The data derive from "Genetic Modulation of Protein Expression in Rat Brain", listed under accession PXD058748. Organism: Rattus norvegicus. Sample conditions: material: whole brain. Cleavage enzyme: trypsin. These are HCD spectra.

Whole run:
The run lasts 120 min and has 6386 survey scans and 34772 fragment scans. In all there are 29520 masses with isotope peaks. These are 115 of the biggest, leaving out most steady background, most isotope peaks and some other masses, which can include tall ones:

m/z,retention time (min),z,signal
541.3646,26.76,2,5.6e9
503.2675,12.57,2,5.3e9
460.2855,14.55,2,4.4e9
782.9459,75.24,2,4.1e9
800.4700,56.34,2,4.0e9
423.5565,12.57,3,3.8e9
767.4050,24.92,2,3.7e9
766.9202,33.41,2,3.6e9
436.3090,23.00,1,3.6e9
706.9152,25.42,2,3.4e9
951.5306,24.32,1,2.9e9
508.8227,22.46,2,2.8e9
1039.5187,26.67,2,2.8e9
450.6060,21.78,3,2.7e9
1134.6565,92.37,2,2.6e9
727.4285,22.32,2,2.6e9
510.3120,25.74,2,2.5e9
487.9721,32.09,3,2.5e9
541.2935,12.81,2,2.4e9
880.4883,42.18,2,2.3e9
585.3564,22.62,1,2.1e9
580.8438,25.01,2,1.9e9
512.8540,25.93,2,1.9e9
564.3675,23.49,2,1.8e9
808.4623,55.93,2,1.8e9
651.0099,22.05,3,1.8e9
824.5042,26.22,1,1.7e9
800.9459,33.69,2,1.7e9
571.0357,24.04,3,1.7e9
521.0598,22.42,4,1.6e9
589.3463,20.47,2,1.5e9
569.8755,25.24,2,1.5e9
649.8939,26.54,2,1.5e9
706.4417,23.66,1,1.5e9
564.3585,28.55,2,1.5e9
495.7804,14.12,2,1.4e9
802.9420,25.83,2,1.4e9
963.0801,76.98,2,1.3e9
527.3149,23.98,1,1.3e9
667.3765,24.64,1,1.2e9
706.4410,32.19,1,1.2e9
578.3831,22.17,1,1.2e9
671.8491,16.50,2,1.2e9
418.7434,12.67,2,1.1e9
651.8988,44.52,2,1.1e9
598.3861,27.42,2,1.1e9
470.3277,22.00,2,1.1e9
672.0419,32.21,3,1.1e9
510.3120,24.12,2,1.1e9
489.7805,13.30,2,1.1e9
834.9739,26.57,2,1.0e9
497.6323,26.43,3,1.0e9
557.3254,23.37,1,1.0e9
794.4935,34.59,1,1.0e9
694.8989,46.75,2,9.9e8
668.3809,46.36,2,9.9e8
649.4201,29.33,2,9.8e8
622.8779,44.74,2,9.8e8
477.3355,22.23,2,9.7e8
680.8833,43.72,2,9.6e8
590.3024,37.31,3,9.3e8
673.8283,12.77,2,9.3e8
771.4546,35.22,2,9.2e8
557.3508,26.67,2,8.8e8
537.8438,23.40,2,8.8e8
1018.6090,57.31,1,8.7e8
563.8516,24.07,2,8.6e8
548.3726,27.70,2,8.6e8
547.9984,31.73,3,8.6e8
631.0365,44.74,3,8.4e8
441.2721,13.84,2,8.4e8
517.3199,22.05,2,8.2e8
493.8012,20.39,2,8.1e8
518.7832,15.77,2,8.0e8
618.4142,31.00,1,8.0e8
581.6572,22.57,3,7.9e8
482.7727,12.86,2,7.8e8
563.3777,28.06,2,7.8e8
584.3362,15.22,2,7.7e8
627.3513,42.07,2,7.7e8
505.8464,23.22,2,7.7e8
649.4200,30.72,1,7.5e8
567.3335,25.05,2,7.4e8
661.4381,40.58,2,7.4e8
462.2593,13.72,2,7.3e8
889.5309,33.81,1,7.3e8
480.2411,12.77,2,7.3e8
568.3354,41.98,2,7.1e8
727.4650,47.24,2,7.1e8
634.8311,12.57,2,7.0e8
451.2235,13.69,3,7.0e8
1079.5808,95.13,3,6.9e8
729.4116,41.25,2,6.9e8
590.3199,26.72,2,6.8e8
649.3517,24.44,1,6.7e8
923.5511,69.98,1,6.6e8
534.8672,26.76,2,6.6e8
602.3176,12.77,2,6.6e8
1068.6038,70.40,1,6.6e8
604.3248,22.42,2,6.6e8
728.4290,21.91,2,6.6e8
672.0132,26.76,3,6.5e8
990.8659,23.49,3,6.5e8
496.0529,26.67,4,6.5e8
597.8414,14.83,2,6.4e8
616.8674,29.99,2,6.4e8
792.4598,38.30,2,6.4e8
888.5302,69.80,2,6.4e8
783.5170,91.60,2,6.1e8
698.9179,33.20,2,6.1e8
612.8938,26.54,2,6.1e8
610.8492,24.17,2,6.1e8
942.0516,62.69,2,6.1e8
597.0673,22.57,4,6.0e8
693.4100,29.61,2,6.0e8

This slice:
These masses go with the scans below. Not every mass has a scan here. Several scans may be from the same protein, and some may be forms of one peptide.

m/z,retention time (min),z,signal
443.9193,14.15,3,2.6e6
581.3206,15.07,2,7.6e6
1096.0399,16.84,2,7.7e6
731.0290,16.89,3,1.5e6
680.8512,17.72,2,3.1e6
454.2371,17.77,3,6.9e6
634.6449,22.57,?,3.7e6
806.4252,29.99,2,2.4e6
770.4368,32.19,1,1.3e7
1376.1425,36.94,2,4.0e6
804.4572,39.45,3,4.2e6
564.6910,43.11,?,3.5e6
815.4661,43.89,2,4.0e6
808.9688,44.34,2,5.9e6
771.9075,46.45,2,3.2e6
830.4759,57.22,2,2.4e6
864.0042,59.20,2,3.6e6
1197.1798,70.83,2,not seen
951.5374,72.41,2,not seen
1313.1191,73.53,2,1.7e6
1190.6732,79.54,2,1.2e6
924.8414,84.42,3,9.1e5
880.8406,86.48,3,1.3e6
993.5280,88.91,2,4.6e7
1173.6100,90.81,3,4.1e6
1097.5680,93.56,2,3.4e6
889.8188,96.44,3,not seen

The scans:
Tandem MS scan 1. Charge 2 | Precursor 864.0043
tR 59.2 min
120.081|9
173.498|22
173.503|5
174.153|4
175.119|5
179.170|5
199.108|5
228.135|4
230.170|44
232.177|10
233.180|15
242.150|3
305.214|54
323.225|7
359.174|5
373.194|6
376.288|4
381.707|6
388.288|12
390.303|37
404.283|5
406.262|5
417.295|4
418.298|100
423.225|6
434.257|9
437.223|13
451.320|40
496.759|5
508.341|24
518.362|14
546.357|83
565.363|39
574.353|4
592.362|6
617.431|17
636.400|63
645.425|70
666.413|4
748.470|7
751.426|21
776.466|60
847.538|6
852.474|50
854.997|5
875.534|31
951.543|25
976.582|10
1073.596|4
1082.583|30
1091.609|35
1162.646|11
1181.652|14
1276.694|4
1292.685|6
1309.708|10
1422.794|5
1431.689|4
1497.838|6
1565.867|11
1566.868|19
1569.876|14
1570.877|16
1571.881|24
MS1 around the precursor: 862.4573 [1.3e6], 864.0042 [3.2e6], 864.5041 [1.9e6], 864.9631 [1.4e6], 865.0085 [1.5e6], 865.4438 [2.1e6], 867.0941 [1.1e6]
Match: [+304.2071]-LQVMVTDAGGK[+304.2071] (0.99)
From: Talin 2 (Tln2, D3ZA84)
Assigned peaks: 451.320 [y1], 508.341 [y2], 565.363 [y3], 636.400 [y4], 751.426 [y5], 852.474 [y6], 951.543 [y7], 1082.583 [y8], 1181.652 [y9], 1309.708 [y10], 418.298 [b1], 546.357 [b2], 645.425 [b3], 776.466 [b4], 875.534 [b5], 976.582 [b6], 1091.609 [b7], 1162.646 [b8], 1276.694 [b10], 1292.685 [y10-NH3], 1073.596 [b7-H2O], 390.303 [a1], 518.362 [a2], 617.431 [a3], 748.470 [a4], 847.538 [a5], 854.997 [prec-H2O²⁺], 228.135 [internal QV], 359.174 [internal QVM], 305.214 [cleaved tag]

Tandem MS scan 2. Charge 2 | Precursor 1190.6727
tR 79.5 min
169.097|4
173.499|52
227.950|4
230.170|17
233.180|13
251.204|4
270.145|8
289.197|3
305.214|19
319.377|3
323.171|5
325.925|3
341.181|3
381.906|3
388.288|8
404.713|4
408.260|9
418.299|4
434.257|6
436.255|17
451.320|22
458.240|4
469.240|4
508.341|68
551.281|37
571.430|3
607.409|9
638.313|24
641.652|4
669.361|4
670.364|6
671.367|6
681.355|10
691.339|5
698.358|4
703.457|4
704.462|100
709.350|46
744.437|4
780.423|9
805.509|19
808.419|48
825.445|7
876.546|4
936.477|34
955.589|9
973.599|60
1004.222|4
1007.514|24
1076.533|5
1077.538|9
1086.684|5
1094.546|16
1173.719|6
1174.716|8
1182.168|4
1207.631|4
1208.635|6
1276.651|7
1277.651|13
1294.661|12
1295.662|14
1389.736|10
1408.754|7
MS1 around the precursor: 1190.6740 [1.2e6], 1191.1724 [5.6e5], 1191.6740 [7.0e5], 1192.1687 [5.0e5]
Match: [+304.2071]-MDSAVQASLSLPATPVGK[+304.2071] (0.99)
From: Nuclear distribution protein nudE-like 1 (Ndel1, Q78PB6)
Assigned peaks: 451.320 [y1], 508.341 [y2], 607.409 [y3], 704.462 [y4], 805.509 [y5], 876.546 [y6], 973.599 [y7], 1086.684 [y8], 1173.719 [y9], 436.255 [b1], 551.281 [b2], 638.313 [b3], 709.350 [b4], 808.419 [b5], 936.477 [b6], 1007.514 [b7], 1094.546 [b8], 1207.631 [b9], 1294.661 [b10], 955.589 [y7-H2O], 691.339 [b4-H2O], 1076.533 [b8-H2O], 1276.651 [b10-H2O], 1389.736 [b11-H2O], 408.260 [a1], 681.355 [a4], 780.423 [a5], 1182.168 [prec-NH3²⁺], 169.097 [internal PA], 270.145 [internal PAT], 305.214 [cleaved tag], 1174.716 [y9+i], 1208.635 [b9+i], 1295.662 [b10+i]

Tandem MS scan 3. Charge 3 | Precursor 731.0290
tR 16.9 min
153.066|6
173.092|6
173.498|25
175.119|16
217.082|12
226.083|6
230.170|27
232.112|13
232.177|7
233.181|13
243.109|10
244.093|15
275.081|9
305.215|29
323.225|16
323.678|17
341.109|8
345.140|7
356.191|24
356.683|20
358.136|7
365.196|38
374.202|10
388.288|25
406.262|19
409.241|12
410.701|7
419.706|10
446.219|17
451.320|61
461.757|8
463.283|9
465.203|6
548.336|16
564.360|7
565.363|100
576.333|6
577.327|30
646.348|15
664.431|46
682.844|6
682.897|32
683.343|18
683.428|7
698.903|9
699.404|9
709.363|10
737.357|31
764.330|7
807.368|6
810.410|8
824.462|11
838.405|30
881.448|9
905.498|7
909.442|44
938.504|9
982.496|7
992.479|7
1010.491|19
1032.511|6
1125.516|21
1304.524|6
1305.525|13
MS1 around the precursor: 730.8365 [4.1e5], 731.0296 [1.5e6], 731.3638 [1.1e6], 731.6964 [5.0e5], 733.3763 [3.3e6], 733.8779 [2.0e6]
Match: [+304.2071]-TGNC[+57.0215]TATDQNC[+57.0215]VNK[+304.2071] (0.99)
From: Potassium voltage-gated channel subfamily A member 1 (Kcna1, P10499)
Assigned peaks: 451.320 [y1], 565.363 [y2], 664.431 [y3], 824.462 [y4], 938.504 [y5], 406.262 [b1], 463.283 [b2], 577.327 [b3], 737.357 [b4], 838.405 [b5], 909.442 [b6], 1010.491 [b7], 1125.516 [b8], 548.336 [y2-NH3], 992.479 [b7-H2O], 709.363 [a4], 810.410 [a5], 881.448 [a6], 982.496 [a7], 173.092 [internal TA], 217.082 [internal TD], 243.109 [internal QN], 244.093 [internal DQ], 275.081 [internal NC[+57.0215]], 345.140 [internal TDQ], 358.136 [internal DQN], 305.215 [cleaved tag]

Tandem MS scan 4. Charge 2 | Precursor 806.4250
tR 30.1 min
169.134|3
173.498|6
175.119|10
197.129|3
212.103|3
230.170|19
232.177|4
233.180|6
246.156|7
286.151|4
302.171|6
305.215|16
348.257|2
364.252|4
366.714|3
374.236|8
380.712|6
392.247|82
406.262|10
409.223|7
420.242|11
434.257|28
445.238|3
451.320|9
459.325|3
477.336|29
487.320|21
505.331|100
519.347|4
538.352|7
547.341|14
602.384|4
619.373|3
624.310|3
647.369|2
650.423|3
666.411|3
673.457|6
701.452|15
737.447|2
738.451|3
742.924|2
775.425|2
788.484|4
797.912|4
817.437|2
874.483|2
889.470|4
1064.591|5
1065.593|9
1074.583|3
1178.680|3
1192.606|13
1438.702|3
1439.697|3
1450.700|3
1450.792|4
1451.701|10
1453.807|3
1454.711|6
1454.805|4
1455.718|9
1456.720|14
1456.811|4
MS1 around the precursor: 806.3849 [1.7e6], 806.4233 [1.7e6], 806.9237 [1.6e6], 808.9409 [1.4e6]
Match: [+304.2071]-DLNQNVSSFQR (0.99)
From: V-type proton ATPase subunit a (Atp6v0a2, Q2I6B1)
Assigned peaks: 175.119 [y1], 624.310 [y5], 1192.606 [y10], 420.242 [b1], 647.369 [b3], 775.425 [b4], 889.470 [b5], 286.151 [y2-NH3], 392.247 [a1], 505.331 [a2], 619.373 [a3], 797.912 [prec-NH3²⁺], 305.215 [cleaved tag]

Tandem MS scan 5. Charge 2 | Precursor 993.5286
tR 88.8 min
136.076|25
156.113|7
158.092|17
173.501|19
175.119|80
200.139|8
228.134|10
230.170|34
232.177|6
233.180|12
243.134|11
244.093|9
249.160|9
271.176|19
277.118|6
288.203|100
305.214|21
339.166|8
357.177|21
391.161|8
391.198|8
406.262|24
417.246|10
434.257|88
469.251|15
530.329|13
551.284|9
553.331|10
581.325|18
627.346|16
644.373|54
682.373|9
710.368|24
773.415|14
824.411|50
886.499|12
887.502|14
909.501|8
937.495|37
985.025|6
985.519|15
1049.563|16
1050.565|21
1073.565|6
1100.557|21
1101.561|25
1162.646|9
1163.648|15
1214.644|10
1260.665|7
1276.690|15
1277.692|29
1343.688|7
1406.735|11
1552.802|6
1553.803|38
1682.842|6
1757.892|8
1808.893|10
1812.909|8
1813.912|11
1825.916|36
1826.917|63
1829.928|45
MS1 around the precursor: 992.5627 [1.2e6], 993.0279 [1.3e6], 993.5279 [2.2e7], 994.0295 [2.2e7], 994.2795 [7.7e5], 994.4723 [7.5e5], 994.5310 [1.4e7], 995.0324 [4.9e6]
Match: [+304.2071]-EFENLYIENLELR (0.99)
From: WD repeat-containing protein 37 (Wdr37, A0ABK0LE87)
Assigned peaks: 175.119 [y1], 288.203 [y2], 417.246 [y3], 530.329 [y4], 644.373 [y5], 773.415 [y6], 886.499 [y7], 1049.563 [y8], 1162.646 [y9], 1276.690 [y10], 1552.802 [y12], 434.257 [b1], 581.325 [b2], 710.368 [b3], 824.411 [b4], 937.495 [b5], 1100.557 [b6], 158.092 [y1-NH3], 271.176 [y2-NH3], 627.346 [y5-NH3], 406.262 [a1], 553.331 [a2], 682.373 [a3], 909.501 [a5], 985.025 [prec-NH3²⁺], 200.139 [internal NL-CO], 228.134 [internal NL], 243.134 [internal IE], 244.093 [internal EN], 277.118 [internal FE], 339.166 [internal ENL-H2O], 357.177 [internal ENL], 391.161 [internal FEN], 391.198 [internal NLY], 136.076 [Y immonium], 305.214 [cleaved tag], 887.502 [y7+i], 1101.561 [b6+i]

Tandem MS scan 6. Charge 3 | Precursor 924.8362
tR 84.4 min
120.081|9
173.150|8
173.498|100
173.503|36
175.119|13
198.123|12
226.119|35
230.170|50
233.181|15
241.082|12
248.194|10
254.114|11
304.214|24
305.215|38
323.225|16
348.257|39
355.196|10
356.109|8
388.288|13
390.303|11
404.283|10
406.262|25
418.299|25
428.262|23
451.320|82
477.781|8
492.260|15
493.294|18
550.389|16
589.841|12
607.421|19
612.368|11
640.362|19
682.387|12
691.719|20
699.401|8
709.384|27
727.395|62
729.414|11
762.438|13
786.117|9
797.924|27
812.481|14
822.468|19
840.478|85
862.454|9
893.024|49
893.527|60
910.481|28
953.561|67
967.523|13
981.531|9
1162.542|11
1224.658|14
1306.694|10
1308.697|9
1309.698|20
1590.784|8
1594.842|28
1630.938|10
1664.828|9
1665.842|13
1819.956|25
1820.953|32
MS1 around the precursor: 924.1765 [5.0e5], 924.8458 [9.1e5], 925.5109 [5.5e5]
Match: [+304.2071]-TSFSLLPQPSSVMLEEDRK[+304.2071] (0.90)
From: Zinc finger CCHC domain-containing protein 8 (Zcchc8, D3ZUL8)
Assigned peaks: 451.320 [y1], 607.421 [y2], 304.214 [y2²⁺], 1224.658 [y7], 1594.842 [y11], 797.924 [y11²⁺], 1819.956 [y13], 910.481 [y13²⁺], 406.262 [b1], 493.294 [b2], 640.362 [b3], 727.395 [b4], 840.478 [b5], 953.561 [b6], 1306.694 [y8-NH3], 709.384 [b4-H2O], 822.468 [b5-H2O], 612.368 [a3], 699.401 [a4], 812.481 [a5], 198.123 [internal PQ-CO], 226.119 [internal PQ], 120.081 [F immonium], 305.215 [cleaved tag], 1820.953 [y13+i]

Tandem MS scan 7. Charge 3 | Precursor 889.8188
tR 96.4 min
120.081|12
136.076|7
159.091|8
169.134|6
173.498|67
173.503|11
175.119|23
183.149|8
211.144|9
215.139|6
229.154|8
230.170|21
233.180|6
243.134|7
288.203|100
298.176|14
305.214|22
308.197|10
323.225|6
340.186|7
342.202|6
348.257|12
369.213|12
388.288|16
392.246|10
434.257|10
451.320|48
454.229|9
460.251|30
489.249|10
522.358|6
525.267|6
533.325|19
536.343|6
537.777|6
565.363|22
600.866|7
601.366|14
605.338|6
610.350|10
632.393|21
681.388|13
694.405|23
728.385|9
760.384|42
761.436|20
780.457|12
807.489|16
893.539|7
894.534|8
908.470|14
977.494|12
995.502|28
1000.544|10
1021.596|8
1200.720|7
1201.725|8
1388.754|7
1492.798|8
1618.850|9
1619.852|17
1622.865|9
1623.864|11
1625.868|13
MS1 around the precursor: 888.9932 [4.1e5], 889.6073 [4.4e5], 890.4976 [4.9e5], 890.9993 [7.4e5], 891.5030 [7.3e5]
Match: [+304.2071]-EVVEM[+15.9949]SPLENAIEVLENK[+304.2071] (0.99)
From: a variant or close relative of Dedicator of cyto-kinesis 3 (Dock3, F1M4N6)
Assigned peaks: 451.320 [y1], 565.363 [y2], 694.405 [y3], 807.489 [y4], 434.257 [b1], 533.325 [b2], 632.393 [b3], 761.436 [b4], 908.470 [b5], 995.502 [b6], 977.494 [b6-H2O], 298.176 [internal SPL], 340.186 [internal PLE], 342.202 [internal IEV], 454.229 [internal PLEN], 525.267 [internal PLENA], 305.214 [cleaved tag]
Likely also present: [+304.2071]-SFAAVIQALDGDIR [z=2] - 175.119 [y1], 288.203 [y2], 460.251 [y4], 610.350 [b3], 681.388 [b4], 780.457 [b5], 893.539 [b6], 1000.544 [y9], 1021.596 [b7], 1388.754 [y13], 1492.798 [b12]

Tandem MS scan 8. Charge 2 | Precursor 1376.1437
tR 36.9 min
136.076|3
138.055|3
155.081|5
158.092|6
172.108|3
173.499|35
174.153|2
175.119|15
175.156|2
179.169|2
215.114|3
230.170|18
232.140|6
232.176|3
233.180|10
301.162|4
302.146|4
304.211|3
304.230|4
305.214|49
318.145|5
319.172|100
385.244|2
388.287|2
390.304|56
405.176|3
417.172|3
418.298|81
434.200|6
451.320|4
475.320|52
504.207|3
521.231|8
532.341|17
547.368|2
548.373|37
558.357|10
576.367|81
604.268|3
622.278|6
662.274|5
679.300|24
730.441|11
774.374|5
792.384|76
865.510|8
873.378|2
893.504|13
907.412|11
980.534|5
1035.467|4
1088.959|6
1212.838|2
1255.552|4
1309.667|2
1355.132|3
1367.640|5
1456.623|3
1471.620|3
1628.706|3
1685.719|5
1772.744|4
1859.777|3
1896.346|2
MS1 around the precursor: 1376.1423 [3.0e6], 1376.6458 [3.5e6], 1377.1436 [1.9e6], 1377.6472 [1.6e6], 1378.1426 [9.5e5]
Match: [+304.2071]-IGTPGYSSGGGGGGSGYQDLGTSDSGR (0.99)
From: Leucine zipper putative tumor suppressor 3 (Lzts3, Q8K1Q4)
Assigned peaks: 175.119 [y1], 232.140 [y2], 319.172 [y3], 434.200 [y4], 521.231 [y5], 622.278 [y6], 679.300 [y7], 792.384 [y8], 907.412 [y9], 1035.467 [y10], 1255.552 [y12], 1456.623 [y15], 418.298 [b1], 475.320 [b2], 576.367 [b3], 730.441 [b5], 893.504 [b6], 980.534 [b7], 158.092 [y1-NH3], 215.114 [y2-NH3], 301.162 [y3-H2O], 302.146 [y3-NH3], 417.172 [y4-NH3], 504.207 [y5-NH3], 604.268 [y6-H2O], 662.274 [y7-NH3], 774.374 [y8-H2O], 558.357 [b3-H2O], 390.304 [a1], 548.373 [a3], 865.510 [a6], 1367.640 [prec-NH3²⁺], 155.081 [internal PG], 318.145 [internal PGY], 405.176 [internal PGYS], 136.076 [Y immonium], 305.214 [cleaved tag]

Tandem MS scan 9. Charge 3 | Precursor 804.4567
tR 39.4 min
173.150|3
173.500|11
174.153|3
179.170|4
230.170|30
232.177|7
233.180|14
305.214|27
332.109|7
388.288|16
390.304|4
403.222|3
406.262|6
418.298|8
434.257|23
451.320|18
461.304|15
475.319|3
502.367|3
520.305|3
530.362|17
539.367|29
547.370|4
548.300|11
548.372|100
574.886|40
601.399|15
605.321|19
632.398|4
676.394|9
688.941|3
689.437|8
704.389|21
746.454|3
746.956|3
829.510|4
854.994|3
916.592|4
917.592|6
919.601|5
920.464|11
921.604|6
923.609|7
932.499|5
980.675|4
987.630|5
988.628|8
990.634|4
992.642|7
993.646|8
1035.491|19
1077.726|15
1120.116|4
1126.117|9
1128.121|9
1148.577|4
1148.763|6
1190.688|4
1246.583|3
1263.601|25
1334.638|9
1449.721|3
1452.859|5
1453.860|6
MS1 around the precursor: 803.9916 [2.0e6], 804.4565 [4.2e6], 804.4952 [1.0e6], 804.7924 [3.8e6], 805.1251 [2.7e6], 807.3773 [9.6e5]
Match: [+304.2071]-ENGVTDDLDAPK[+304.2071]PK[+304.2071] (0.99)
From: RNA helicase (Ddx50, D3ZG48)
Assigned peaks: 451.320 [y1], 548.372 [y2], 980.675 [y3], 1077.726 [y4], 539.367 [y4²⁺], 1148.763 [y5], 574.886 [y5²⁺], 632.398 [y6²⁺], 688.941 [y7²⁺], 746.454 [y8²⁺], 434.257 [b1], 548.300 [b2], 605.321 [b3], 704.389 [b4], 920.464 [b6], 1035.491 [b7], 1148.577 [b8], 1263.601 [b9], 1334.638 [b10], 932.499 [b12²⁺], 530.362 [y2-H2O], 1246.583 [b9-NH3], 406.262 [a1], 520.305 [a2], 676.394 [a4], 332.109 [internal TDD], 601.399 [internal APK[+304.2071]], 305.214 [cleaved tag], 746.956 [y8²⁺+i]

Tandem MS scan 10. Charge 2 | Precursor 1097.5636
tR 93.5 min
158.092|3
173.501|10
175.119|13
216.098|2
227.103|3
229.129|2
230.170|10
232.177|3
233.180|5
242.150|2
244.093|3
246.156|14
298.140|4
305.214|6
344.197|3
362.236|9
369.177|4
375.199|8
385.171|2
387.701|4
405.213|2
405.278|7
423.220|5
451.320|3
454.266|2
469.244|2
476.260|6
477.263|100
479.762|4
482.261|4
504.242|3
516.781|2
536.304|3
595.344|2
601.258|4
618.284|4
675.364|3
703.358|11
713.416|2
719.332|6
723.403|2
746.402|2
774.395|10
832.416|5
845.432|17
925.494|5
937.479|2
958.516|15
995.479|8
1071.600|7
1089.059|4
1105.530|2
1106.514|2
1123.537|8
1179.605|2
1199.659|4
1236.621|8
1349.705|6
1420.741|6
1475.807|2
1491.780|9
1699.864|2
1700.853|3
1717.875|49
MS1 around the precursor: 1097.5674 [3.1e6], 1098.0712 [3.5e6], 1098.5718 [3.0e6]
Match: [+304.2071]-GDPEAALIQYLTNEEAR (0.99)
From: RNA binding motif protein 27 (Rbm27, A0ABK0L4J7)
Assigned peaks: 175.119 [y1], 246.156 [y2], 375.199 [y3], 504.242 [y4], 618.284 [y5], 719.332 [y6], 832.416 [y7], 995.479 [y8], 1123.537 [y9], 1236.621 [y10], 1349.705 [y11], 1420.741 [y12], 1491.780 [y13], 1717.875 [y15], 362.236 [b1], 477.263 [b2], 703.358 [b4], 774.395 [b5], 845.432 [b6], 958.516 [b7], 1071.600 [b8], 1199.659 [b9], 1475.807 [b11], 158.092 [y1-NH3], 229.129 [y2-NH3], 601.258 [y5-NH3], 1105.530 [y9-H2O], 1106.514 [y9-NH3], 1699.864 [y15-H2O], 1700.853 [y15-NH3], 675.364 [a4], 746.402 [a5], 1089.059 [prec-NH3²⁺], 216.098 [internal TN], 227.103 [internal PE], 242.150 [internal IQ], 244.093 [internal NE], 298.140 [internal PEA], 369.177 [internal PEAA], 405.213 [internal IQY], 482.261 [internal PEAAL], 595.344 [internal PEAALI], 305.214 [cleaved tag]

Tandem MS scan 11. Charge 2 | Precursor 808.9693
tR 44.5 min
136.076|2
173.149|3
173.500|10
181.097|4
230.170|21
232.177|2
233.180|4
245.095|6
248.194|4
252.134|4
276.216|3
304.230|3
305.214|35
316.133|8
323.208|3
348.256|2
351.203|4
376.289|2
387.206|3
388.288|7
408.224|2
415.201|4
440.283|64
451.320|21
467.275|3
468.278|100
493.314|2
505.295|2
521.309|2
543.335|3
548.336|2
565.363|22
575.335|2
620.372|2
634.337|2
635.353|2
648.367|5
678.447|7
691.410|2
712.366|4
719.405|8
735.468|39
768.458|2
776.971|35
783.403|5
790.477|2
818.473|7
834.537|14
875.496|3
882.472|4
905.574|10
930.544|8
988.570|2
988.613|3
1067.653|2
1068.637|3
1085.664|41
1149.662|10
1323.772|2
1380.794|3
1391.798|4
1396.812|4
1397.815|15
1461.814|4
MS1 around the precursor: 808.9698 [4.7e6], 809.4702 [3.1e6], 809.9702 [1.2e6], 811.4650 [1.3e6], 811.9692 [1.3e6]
Match: [+304.2071]-YPM[+15.9949]AVGLNK[+304.2071] (0.99)
From: Large ribosomal subunit protein eL36 (Rpl36, P39032)
Assigned peaks: 451.320 [y1], 565.363 [y2], 678.447 [y3], 735.468 [y4], 834.537 [y5], 905.574 [y6], 1149.662 [y8], 575.335 [y8²⁺], 468.278 [b1], 712.366 [b3], 783.403 [b4], 882.472 [b5], 548.336 [y2-NH3], 988.613 [y7-CH4SO], 1085.664 [y8-CH4SO], 543.335 [y8-CH4SO²⁺], 648.367 [b3-CH4SO], 719.405 [b4-CH4SO], 818.473 [b5-CH4SO], 875.496 [b6-CH4SO], 440.283 [a1], 776.971 [prec-CH4SO²⁺], 245.095 [internal PM[+15.9949]], 316.133 [internal PM[+15.9949]A], 415.201 [internal PM[+15.9949]AV], 136.076 [Y immonium], 305.214 [cleaved tag]

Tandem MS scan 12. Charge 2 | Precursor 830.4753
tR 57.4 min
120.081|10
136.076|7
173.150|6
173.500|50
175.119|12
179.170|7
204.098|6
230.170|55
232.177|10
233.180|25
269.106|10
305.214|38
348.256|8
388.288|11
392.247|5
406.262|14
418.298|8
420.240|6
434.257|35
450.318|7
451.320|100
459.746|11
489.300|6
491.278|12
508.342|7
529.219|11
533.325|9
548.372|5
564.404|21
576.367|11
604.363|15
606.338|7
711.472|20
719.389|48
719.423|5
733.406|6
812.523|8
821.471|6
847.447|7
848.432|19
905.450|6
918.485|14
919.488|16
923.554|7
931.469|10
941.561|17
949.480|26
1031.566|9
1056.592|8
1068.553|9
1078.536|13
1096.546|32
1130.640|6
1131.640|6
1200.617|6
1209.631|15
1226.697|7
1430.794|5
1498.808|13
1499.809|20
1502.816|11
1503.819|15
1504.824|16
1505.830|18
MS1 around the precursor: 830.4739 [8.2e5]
Match: [+304.2071]-EGIDETFIK[+304.2071] (0.99)
From: HEAT repeat-containing protein 1 (Heatr1, M0R3U0)
Assigned peaks: 451.320 [y1], 564.404 [y2], 711.472 [y3], 812.523 [y4], 941.561 [y5], 1056.592 [y6], 1226.697 [y8], 434.257 [b1], 491.278 [b2], 604.363 [b3], 719.389 [b4], 848.432 [b5], 949.480 [b6], 1096.546 [b7], 1209.631 [b8], 923.554 [y5-H2O], 931.469 [b6-H2O], 1078.536 [b7-H2O], 406.262 [a1], 576.367 [a3], 1068.553 [a7], 821.471 [prec-H2O²⁺], 120.081 [F immonium], 305.214 [cleaved tag]

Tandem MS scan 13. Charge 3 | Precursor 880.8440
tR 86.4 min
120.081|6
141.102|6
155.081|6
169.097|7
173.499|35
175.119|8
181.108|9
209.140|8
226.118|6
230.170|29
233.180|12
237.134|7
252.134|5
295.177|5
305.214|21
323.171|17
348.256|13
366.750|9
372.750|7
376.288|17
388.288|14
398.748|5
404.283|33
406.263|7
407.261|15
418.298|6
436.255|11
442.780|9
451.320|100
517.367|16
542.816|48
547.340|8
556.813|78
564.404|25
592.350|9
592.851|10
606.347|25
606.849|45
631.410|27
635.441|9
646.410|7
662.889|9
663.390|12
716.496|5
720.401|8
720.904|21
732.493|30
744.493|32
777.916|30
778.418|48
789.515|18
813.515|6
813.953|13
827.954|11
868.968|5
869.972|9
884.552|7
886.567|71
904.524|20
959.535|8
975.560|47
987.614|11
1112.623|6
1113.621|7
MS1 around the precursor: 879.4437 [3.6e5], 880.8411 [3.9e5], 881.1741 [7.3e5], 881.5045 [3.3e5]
Match: [+304.2071]-VINIC[+57.0215]AHVLDDVTPGPAIK[+304.2071] (0.90)
From: Huntingtin (Htt, G3V9P7)
Assigned peaks: 451.320 [y1], 564.404 [y2], 635.441 [y3], 732.493 [y4], 366.750 [y4²⁺], 789.515 [y5], 886.567 [y6], 987.614 [y7], 404.283 [b1], 517.367 [b2], 631.410 [b3], 744.493 [b4], 904.524 [b5], 975.560 [b6], 1112.623 [b7], 556.813 [b7²⁺], 606.347 [b8²⁺], 662.889 [b9²⁺], 720.401 [b10²⁺], 777.916 [b11²⁺], 592.350 [y9-H2O²⁺], 592.851 [y9-NH3²⁺], 868.968 [b13-H2O²⁺], 376.288 [a1], 716.496 [a4], 141.102 [internal PA-CO], 155.081 [internal PG], 169.097 [internal PA], 209.140 [internal HV-CO], 226.118 [internal GPA], 237.134 [internal HV], 252.134 [internal PGP], 323.171 [internal PGPA], 436.255 [internal PGPAI], 305.214 [cleaved tag], 663.390 [b9²⁺+i], 778.418 [b11²⁺+i], 1113.621 [b7+i]

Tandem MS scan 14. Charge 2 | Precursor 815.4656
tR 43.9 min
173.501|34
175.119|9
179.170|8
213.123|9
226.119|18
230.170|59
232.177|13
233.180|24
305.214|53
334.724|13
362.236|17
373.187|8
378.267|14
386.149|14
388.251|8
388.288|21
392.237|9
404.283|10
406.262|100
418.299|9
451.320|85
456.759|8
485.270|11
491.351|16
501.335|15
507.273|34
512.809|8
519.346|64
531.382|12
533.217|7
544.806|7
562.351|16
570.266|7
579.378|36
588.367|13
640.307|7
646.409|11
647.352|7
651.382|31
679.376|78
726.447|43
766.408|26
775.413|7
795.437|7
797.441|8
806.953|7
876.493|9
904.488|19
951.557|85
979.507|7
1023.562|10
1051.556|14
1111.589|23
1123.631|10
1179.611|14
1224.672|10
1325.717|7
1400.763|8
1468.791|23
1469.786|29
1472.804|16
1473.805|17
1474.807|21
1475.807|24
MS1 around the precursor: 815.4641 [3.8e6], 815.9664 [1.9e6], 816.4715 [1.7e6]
Match: [+304.2071]-TIC[+57.0215]PQFQK[+304.2071] (0.99)
From: D-glutamate cyclase, mitochondrial (Dglucy, D4A9W3)
Assigned peaks: 451.320 [y1], 579.378 [y2], 726.447 [y3], 951.557 [y5], 1111.589 [y6], 1224.672 [y7], 406.262 [b1], 519.346 [b2], 679.376 [b3], 904.488 [b5], 1051.556 [b6], 1179.611 [b7], 562.351 [y2-NH3], 501.335 [b2-H2O], 378.267 [a1], 491.351 [a2], 651.382 [a3], 876.493 [a5], 1023.562 [a6], 806.953 [prec-NH3²⁺], 226.119 [internal PQ], 373.187 [internal PQF], 386.149 [internal C[+57.0215]PQ], 533.217 [internal C[+57.0215]PQF], 305.214 [cleaved tag]

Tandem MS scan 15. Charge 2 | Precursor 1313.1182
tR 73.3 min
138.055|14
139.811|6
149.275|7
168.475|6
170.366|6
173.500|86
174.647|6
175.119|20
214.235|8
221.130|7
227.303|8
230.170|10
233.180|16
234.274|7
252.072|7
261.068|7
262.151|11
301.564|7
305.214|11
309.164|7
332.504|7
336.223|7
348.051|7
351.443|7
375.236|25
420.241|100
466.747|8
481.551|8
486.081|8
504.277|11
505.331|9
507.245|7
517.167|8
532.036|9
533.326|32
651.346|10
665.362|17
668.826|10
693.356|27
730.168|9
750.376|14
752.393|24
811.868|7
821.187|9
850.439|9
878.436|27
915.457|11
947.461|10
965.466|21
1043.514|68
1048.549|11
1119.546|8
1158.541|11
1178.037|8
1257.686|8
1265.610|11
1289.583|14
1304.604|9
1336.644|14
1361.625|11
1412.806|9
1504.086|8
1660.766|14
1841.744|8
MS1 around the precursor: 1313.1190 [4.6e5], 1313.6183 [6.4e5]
Match: [+304.2071]-DLC[+57.0215]GQSATQAMDQYTFELSR (0.99)
From: Vitamin D-binding protein (Gc, P04276)
Assigned peaks: 175.119 [y1], 262.151 [y2], 375.236 [y3], 504.277 [y4], 651.346 [y5], 752.393 [y6], 915.457 [y7], 1043.514 [y8], 1158.541 [y9], 1289.583 [y10], 1660.766 [y14], 420.241 [b1], 533.326 [b2], 693.356 [b3], 750.376 [b4], 878.436 [b5], 965.466 [b6], 1265.610 [b9], 1336.644 [b10], 947.461 [b6-H2O], 1119.546 [b8-H2O], 505.331 [a2], 665.362 [a3], 850.439 [a5], 1304.604 [prec-NH3²⁺], 305.214 [cleaved tag]

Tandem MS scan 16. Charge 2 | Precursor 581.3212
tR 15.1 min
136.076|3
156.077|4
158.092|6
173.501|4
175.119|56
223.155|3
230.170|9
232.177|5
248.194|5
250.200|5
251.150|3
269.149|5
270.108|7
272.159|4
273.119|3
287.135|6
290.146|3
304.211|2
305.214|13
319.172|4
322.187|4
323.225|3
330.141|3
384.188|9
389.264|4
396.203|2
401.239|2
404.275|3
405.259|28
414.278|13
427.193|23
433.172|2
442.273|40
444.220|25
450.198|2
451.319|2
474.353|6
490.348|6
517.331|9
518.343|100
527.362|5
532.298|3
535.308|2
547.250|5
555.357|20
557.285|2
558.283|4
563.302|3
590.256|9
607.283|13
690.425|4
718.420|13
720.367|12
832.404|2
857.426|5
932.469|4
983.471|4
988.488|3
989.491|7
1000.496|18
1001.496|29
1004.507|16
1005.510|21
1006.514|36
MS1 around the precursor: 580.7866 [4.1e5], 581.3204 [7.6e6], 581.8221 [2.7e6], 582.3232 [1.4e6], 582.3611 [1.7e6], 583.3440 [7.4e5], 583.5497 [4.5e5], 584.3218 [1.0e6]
Match: [+304.2071]-HIYPGDR (0.80) / something else (0.20)
From: Histone deacetylase 11 (Hdac11, A0ABK0KYX2), if the peptide is right
Assigned peaks: 175.119 [y1], 290.146 [y2], 444.220 [y4], 607.283 [y5], 720.367 [y6], 442.273 [b1], 555.357 [b2], 718.420 [b3], 158.092 [y1-NH3], 273.119 [y2-NH3], 330.141 [y3-NH3], 427.193 [y4-NH3], 590.256 [y5-NH3], 414.278 [a1], 527.362 [a2], 690.425 [a3], 270.108 [internal PGD], 433.172 [internal YPGD], 136.076 [Y immonium], 305.214 [cleaved tag]

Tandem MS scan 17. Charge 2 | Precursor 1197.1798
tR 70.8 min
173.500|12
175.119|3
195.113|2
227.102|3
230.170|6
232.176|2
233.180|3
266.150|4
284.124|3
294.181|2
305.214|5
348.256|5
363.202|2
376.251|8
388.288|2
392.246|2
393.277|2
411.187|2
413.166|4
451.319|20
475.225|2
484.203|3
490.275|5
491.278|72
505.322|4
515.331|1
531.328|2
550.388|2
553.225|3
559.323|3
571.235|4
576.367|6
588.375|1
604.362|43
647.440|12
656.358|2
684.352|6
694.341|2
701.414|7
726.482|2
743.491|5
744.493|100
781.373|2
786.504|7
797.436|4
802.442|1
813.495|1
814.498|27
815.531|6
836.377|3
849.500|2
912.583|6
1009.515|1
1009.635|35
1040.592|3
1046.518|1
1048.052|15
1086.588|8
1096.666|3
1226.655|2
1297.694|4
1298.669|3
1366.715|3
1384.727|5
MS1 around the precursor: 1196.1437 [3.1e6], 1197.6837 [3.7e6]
Match: [+304.2071]-ADIPLPEGEASPPAPPVK[+304.2071] (0.99)
From: V-type proton ATPase subunit a (Atp6v0a2, Q2I6B1)
Assigned peaks: 451.319 [y1], 550.388 [y2], 647.440 [y3], 744.493 [y4], 815.531 [y5], 912.583 [y6], 1009.635 [y7], 1096.666 [y8], 376.251 [b1], 491.278 [b2], 604.362 [b3], 701.414 [b4], 814.498 [b5], 1040.592 [b7], 1226.655 [b9], 1297.694 [b10], 1384.727 [b11], 726.482 [y4-H2O], 1366.715 [b11-H2O], 348.256 [a1], 576.367 [a3], 786.504 [a5], 195.113 [internal PP], 227.102 [internal PE], 266.150 [internal PPA], 284.124 [internal PEG], 294.181 [internal PPV], 363.202 [internal PPAP], 413.166 [internal PEGE], 484.203 [internal PEGEA], 559.323 [internal PPAPPV], 571.235 [internal PEGEAS], 305.214 [cleaved tag]

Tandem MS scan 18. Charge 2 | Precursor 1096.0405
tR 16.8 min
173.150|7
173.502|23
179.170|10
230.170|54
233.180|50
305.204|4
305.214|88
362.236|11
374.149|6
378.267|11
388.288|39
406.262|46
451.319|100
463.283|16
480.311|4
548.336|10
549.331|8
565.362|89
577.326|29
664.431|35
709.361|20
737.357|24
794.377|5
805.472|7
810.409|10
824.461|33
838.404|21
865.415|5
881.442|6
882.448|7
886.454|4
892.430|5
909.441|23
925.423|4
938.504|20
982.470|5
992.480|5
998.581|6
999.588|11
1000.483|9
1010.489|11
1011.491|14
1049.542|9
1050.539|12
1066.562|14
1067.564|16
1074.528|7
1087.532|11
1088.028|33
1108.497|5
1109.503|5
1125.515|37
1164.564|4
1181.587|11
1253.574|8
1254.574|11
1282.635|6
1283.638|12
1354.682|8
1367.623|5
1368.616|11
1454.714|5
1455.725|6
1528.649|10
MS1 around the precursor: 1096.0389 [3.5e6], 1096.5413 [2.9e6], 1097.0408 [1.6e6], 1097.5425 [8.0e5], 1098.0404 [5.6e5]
Same neutral mass as scan 3, at another charge and at about the same time. Recurring here: that scan's b6, b7, b8, y1, y2, y3, y4 and y5.
Match: [+304.2071]-TGNC[+57.0215]TATDQNC[+57.0215]VNK[+304.2071] (0.99)
From: Potassium voltage-gated channel subfamily A member 1 (Kcna1, P10499)
Assigned peaks: 451.319 [y1], 565.362 [y2], 664.431 [y3], 824.461 [y4], 938.504 [y5], 1066.562 [y6], 1181.587 [y7], 1282.635 [y8], 1454.714 [y10], 406.262 [b1], 463.283 [b2], 577.326 [b3], 737.357 [b4], 838.404 [b5], 909.441 [b6], 1010.489 [b7], 1125.515 [b8], 1253.574 [b9], 1367.623 [b10], 548.336 [y2-NH3], 1049.542 [y6-NH3], 1164.564 [y7-NH3], 992.480 [b7-H2O], 1108.497 [b8-NH3], 378.267 [a1], 549.331 [a3], 709.361 [a4], 810.409 [a5], 881.442 [a6], 1087.532 [prec-NH3²⁺], 374.149 [internal NC[+57.0215]V], 305.214 [cleaved tag], 882.448 [a6+i], 1011.491 [b7+i], 1067.564 [y6+i], 1109.503 [b8-NH3+i], 1254.574 [b9+i], 1455.725 [y10+i]

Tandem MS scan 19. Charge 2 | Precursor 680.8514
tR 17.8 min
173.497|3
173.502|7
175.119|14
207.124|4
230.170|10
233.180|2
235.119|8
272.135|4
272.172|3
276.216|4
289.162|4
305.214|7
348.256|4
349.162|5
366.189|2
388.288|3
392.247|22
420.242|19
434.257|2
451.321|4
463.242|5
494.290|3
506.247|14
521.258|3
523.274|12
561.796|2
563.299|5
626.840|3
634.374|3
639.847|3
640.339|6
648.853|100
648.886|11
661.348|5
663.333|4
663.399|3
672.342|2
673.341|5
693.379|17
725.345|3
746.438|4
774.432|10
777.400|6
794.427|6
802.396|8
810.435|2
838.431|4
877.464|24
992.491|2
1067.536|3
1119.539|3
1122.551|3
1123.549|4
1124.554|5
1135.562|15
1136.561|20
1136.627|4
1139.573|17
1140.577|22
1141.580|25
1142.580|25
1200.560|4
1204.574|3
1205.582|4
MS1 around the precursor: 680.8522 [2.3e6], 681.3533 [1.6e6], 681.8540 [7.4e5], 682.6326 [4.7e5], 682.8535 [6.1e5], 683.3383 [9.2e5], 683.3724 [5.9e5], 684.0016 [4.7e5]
Match: [+304.2071]-DM[+15.9949]TGLPHNR (0.99)
From: Arf-GAP domain and FG repeat-containing protein 1 (Agfg1, Q4KLH5)
Assigned peaks: 175.119 [y1], 289.162 [y2], 523.274 [y4], 693.379 [y6], 794.427 [y7], 420.242 [b1], 725.345 [b4], 838.431 [b5], 272.135 [y2-NH3], 506.247 [y4-NH3], 777.400 [y7-NH3], 877.464 [y8-CH4SO], 661.348 [b4-CH4SO], 774.432 [b5-CH4SO], 392.247 [a1], 810.435 [a5], 648.853 [prec-CH4SO²⁺], 672.342 [prec-NH3²⁺], 349.162 [internal PHN], 305.214 [cleaved tag]

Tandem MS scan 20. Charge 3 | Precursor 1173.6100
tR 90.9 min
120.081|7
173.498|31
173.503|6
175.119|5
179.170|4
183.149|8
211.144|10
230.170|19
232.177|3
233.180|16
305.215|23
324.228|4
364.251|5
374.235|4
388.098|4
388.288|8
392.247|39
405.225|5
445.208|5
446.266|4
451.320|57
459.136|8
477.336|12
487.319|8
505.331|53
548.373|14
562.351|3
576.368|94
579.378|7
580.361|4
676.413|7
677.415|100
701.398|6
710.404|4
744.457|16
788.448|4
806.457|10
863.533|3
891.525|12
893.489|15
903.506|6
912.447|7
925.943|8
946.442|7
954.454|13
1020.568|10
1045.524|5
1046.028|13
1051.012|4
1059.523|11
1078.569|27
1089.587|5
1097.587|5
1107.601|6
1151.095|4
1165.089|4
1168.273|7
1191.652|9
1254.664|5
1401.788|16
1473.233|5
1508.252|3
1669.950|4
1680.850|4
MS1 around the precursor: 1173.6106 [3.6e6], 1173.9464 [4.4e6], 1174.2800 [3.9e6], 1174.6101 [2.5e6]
Match: [+304.2071]-SLAPAFESFC[+57.0215]QGNHGPLPLLGQSEPEK[+304.2071] (0.99)
From: D-glutamate cyclase, mitochondrial (Dglucy, D4A9W3)
Assigned peaks: 451.320 [y1], 580.361 [y2], 677.415 [y3], 806.457 [y4], 893.489 [y5], 1078.569 [y7], 1191.652 [y8], 1401.788 [y10], 701.398 [y10²⁺], 903.506 [y14²⁺], 392.247 [b1], 505.331 [b2], 576.368 [b3], 744.457 [b5], 891.525 [b6], 1020.568 [b7], 1107.601 [b8], 1254.664 [b9], 925.943 [b14²⁺], 954.454 [b15²⁺], 1059.523 [b17²⁺], 562.351 [y2-H2O], 788.448 [y4-H2O], 487.319 [b2-H2O], 1089.587 [b8-H2O], 1051.012 [b17-NH3²⁺], 364.251 [a1], 477.336 [a2], 548.373 [a3], 863.533 [a6], 183.149 [internal PL-CO], 211.144 [internal PL], 324.228 [internal LPL], 405.225 [internal HGPL], 445.208 [internal PAFE], 120.081 [F immonium], 305.215 [cleaved tag]

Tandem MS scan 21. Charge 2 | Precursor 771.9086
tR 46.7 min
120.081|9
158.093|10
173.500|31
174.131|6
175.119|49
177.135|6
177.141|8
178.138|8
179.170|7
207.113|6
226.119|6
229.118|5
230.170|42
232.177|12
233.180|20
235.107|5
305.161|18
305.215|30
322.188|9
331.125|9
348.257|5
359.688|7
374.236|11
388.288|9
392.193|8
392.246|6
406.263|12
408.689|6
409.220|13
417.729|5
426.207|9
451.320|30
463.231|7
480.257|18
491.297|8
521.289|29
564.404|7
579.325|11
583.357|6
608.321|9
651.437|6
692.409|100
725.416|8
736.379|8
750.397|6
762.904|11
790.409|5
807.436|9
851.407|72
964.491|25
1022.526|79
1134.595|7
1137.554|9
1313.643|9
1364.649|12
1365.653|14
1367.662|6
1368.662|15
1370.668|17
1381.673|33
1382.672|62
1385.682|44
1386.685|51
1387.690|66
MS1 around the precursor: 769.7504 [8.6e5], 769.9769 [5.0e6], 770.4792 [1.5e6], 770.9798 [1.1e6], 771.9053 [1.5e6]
Match: [+304.2071]-TDSQDLVASFR (0.99)
From: Retinoblastoma-binding protein 5 (Rbbp5, A6IC52)
Assigned peaks: 175.119 [y1], 322.188 [y2], 409.220 [y3], 480.257 [y4], 579.325 [y5], 692.409 [y6], 807.436 [y7], 1022.526 [y9], 1137.554 [y10], 406.263 [b1], 521.289 [b2], 608.321 [b3], 736.379 [b4], 851.407 [b5], 964.491 [b6], 1134.595 [b8], 158.093 [y1-NH3], 305.161 [y2-NH3], 392.193 [y3-NH3], 463.231 [y4-NH3], 790.409 [y7-NH3], 762.904 [prec-H2O²⁺], 207.113 [internal SF-CO], 229.118 [internal DL], 235.107 [internal SF], 331.125 [internal DSQ], 120.081 [F immonium], 305.215 [cleaved tag]

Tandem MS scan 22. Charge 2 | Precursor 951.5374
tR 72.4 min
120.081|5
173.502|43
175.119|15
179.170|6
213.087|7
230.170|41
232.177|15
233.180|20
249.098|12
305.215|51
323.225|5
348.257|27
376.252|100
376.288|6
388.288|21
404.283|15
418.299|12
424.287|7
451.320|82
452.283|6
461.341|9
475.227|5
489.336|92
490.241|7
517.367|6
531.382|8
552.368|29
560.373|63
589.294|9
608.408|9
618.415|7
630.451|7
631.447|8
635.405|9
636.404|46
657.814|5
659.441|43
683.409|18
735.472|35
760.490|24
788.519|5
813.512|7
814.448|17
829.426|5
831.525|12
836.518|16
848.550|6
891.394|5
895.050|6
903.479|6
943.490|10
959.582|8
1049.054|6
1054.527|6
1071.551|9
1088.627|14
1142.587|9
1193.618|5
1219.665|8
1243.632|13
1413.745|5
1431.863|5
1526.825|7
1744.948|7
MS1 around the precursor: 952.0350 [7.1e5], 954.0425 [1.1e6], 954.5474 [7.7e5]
Match: [+304.2071]-AIAVTAQEMMTK[+304.2071] (0.99)
From: Talin 2 (Tln2, D3ZA84)
Assigned peaks: 451.320 [y1], 552.368 [y2], 683.409 [y3], 814.448 [y4], 943.490 [y5], 1071.551 [y6], 1142.587 [y7], 1243.632 [y8], 1413.745 [y10], 1526.825 [y11], 376.252 [b1], 489.336 [b2], 560.373 [b3], 659.441 [b4], 760.490 [b5], 831.525 [b6], 959.582 [b7], 1088.627 [b8], 1219.665 [b9], 1054.527 [y6-NH3], 813.512 [b6-H2O], 348.257 [a1], 461.341 [a2], 631.447 [a4], 305.215 [cleaved tag]

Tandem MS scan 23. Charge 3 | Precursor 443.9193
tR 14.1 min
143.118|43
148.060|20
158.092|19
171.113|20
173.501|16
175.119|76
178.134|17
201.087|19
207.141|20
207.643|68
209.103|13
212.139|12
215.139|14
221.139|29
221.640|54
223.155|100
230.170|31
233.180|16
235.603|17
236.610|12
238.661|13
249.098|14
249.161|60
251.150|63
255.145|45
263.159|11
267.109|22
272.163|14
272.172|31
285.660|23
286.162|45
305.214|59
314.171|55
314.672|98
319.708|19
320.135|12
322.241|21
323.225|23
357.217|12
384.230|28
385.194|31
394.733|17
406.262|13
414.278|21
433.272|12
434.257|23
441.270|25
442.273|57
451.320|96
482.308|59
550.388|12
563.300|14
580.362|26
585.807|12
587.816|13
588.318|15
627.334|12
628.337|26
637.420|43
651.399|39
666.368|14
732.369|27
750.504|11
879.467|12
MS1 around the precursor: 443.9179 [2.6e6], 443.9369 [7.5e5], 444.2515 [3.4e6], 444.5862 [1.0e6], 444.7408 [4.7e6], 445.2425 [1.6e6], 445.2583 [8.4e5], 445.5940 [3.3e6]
Match: [+304.2071]-EEERPLPR (0.98)
From: Potassium voltage-gated channel subfamily A member 3 (Kcna3, P15384)
Assigned peaks: 175.119 [y1], 272.172 [y2], 482.308 [y4], 319.708 [y5²⁺], 384.230 [y6²⁺], 434.257 [b1], 563.300 [b2], 158.092 [y1-NH3], 255.145 [y2-NH3], 879.467 [y7-NH3], 406.262 [a1], 305.214 [cleaved tag]

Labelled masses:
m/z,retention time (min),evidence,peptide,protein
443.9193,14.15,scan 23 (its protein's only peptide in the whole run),[+304.2071]-EEERPLPR,Kcna3 (rests on one peptide)
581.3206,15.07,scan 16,[+304.2071]-HIYPGDR (uncertain),"Hdac11, if the peptide is right"
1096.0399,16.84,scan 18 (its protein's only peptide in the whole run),[+304.2071]-TGNC[+57.0215]TATDQNC[+57.0215]VNK[+304.2071],Kcna1 (rests on one peptide)
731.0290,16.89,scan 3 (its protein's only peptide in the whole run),[+304.2071]-TGNC[+57.0215]TATDQNC[+57.0215]VNK[+304.2071],Kcna1 (rests on one peptide)
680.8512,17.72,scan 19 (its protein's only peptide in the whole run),[+304.2071]-DM[+15.9949]TGLPHNR,Agfg1 (rests on one peptide)
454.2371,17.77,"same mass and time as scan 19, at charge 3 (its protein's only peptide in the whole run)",[+304.2071]-DM[+15.9949]TGLPHNR,Agfg1 (rests on one peptide)
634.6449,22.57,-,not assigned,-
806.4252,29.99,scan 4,[+304.2071]-DLNQNVSSFQR,Atp6v0a2
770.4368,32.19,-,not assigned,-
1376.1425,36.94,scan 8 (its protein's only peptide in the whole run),[+304.2071]-IGTPGYSSGGGGGGSGYQDLGTSDSGR,Lzts3 (rests on one peptide)
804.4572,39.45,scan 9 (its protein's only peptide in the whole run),[+304.2071]-ENGVTDDLDAPK[+304.2071]PK[+304.2071],Ddx50 (rests on one peptide)
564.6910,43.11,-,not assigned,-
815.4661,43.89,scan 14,[+304.2071]-TIC[+57.0215]PQFQK[+304.2071],Dglucy
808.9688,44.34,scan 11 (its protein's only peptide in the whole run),[+304.2071]-YPM[+15.9949]AVGLNK[+304.2071],Rpl36 (rests on one peptide)
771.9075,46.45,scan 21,[+304.2071]-TDSQDLVASFR,Rbbp5
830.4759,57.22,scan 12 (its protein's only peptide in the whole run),[+304.2071]-EGIDETFIK[+304.2071],Heatr1 (rests on one peptide)
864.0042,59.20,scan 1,[+304.2071]-LQVMVTDAGGK[+304.2071],Tln2
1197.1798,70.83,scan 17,[+304.2071]-ADIPLPEGEASPPAPPVK[+304.2071],Atp6v0a2
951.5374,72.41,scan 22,[+304.2071]-AIAVTAQEMMTK[+304.2071],Tln2
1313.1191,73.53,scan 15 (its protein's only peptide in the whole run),[+304.2071]-DLC[+57.0215]GQSATQAMDQYTFELSR,Gc (rests on one peptide)
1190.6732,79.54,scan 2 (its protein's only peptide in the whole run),[+304.2071]-MDSAVQASLSLPATPVGK[+304.2071],Ndel1 (rests on one peptide)
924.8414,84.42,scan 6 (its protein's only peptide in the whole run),[+304.2071]-TSFSLLPQPSSVMLEEDRK[+304.2071],Zcchc8 (rests on one peptide)
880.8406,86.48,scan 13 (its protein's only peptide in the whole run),[+304.2071]-VINIC[+57.0215]AHVLDDVTPGPAIK[+304.2071],Htt (rests on one peptide)
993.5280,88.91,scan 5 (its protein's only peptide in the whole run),[+304.2071]-EFENLYIENLELR,Wdr37 (rests on one peptide)
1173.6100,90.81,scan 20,[+304.2071]-SLAPAFESFC[+57.0215]QGNHGPLPLLGQSEPEK[+304.2071],Dglucy
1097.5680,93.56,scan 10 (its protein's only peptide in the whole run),[+304.2071]-GDPEAALIQYLTNEEAR,Rbm27 (rests on one peptide)
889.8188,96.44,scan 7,[+304.2071]-EVVEM[+15.9949]SPLENAIEVLENK[+304.2071],a variant or close relative of Dock3

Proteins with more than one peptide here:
- Scans 1 and 22: 2 peptides of Talin 2 (Tln2, D3ZA84). These scans cover residues 1866-1877 and 2459-2469 of its 2559 residues.
- Scans 4 and 17: 2 peptides of V-type proton ATPase subunit a (Atp6v0a2, Q2I6B1). These scans cover residues 39-49 and 75-92 of its 856 residues.
- Scans 14 and 20: 2 peptides of D-glutamate cyclase, mitochondrial (Dglucy, D4A9W3). These scans cover residues 60-86 and 99-106 of its 632 residues.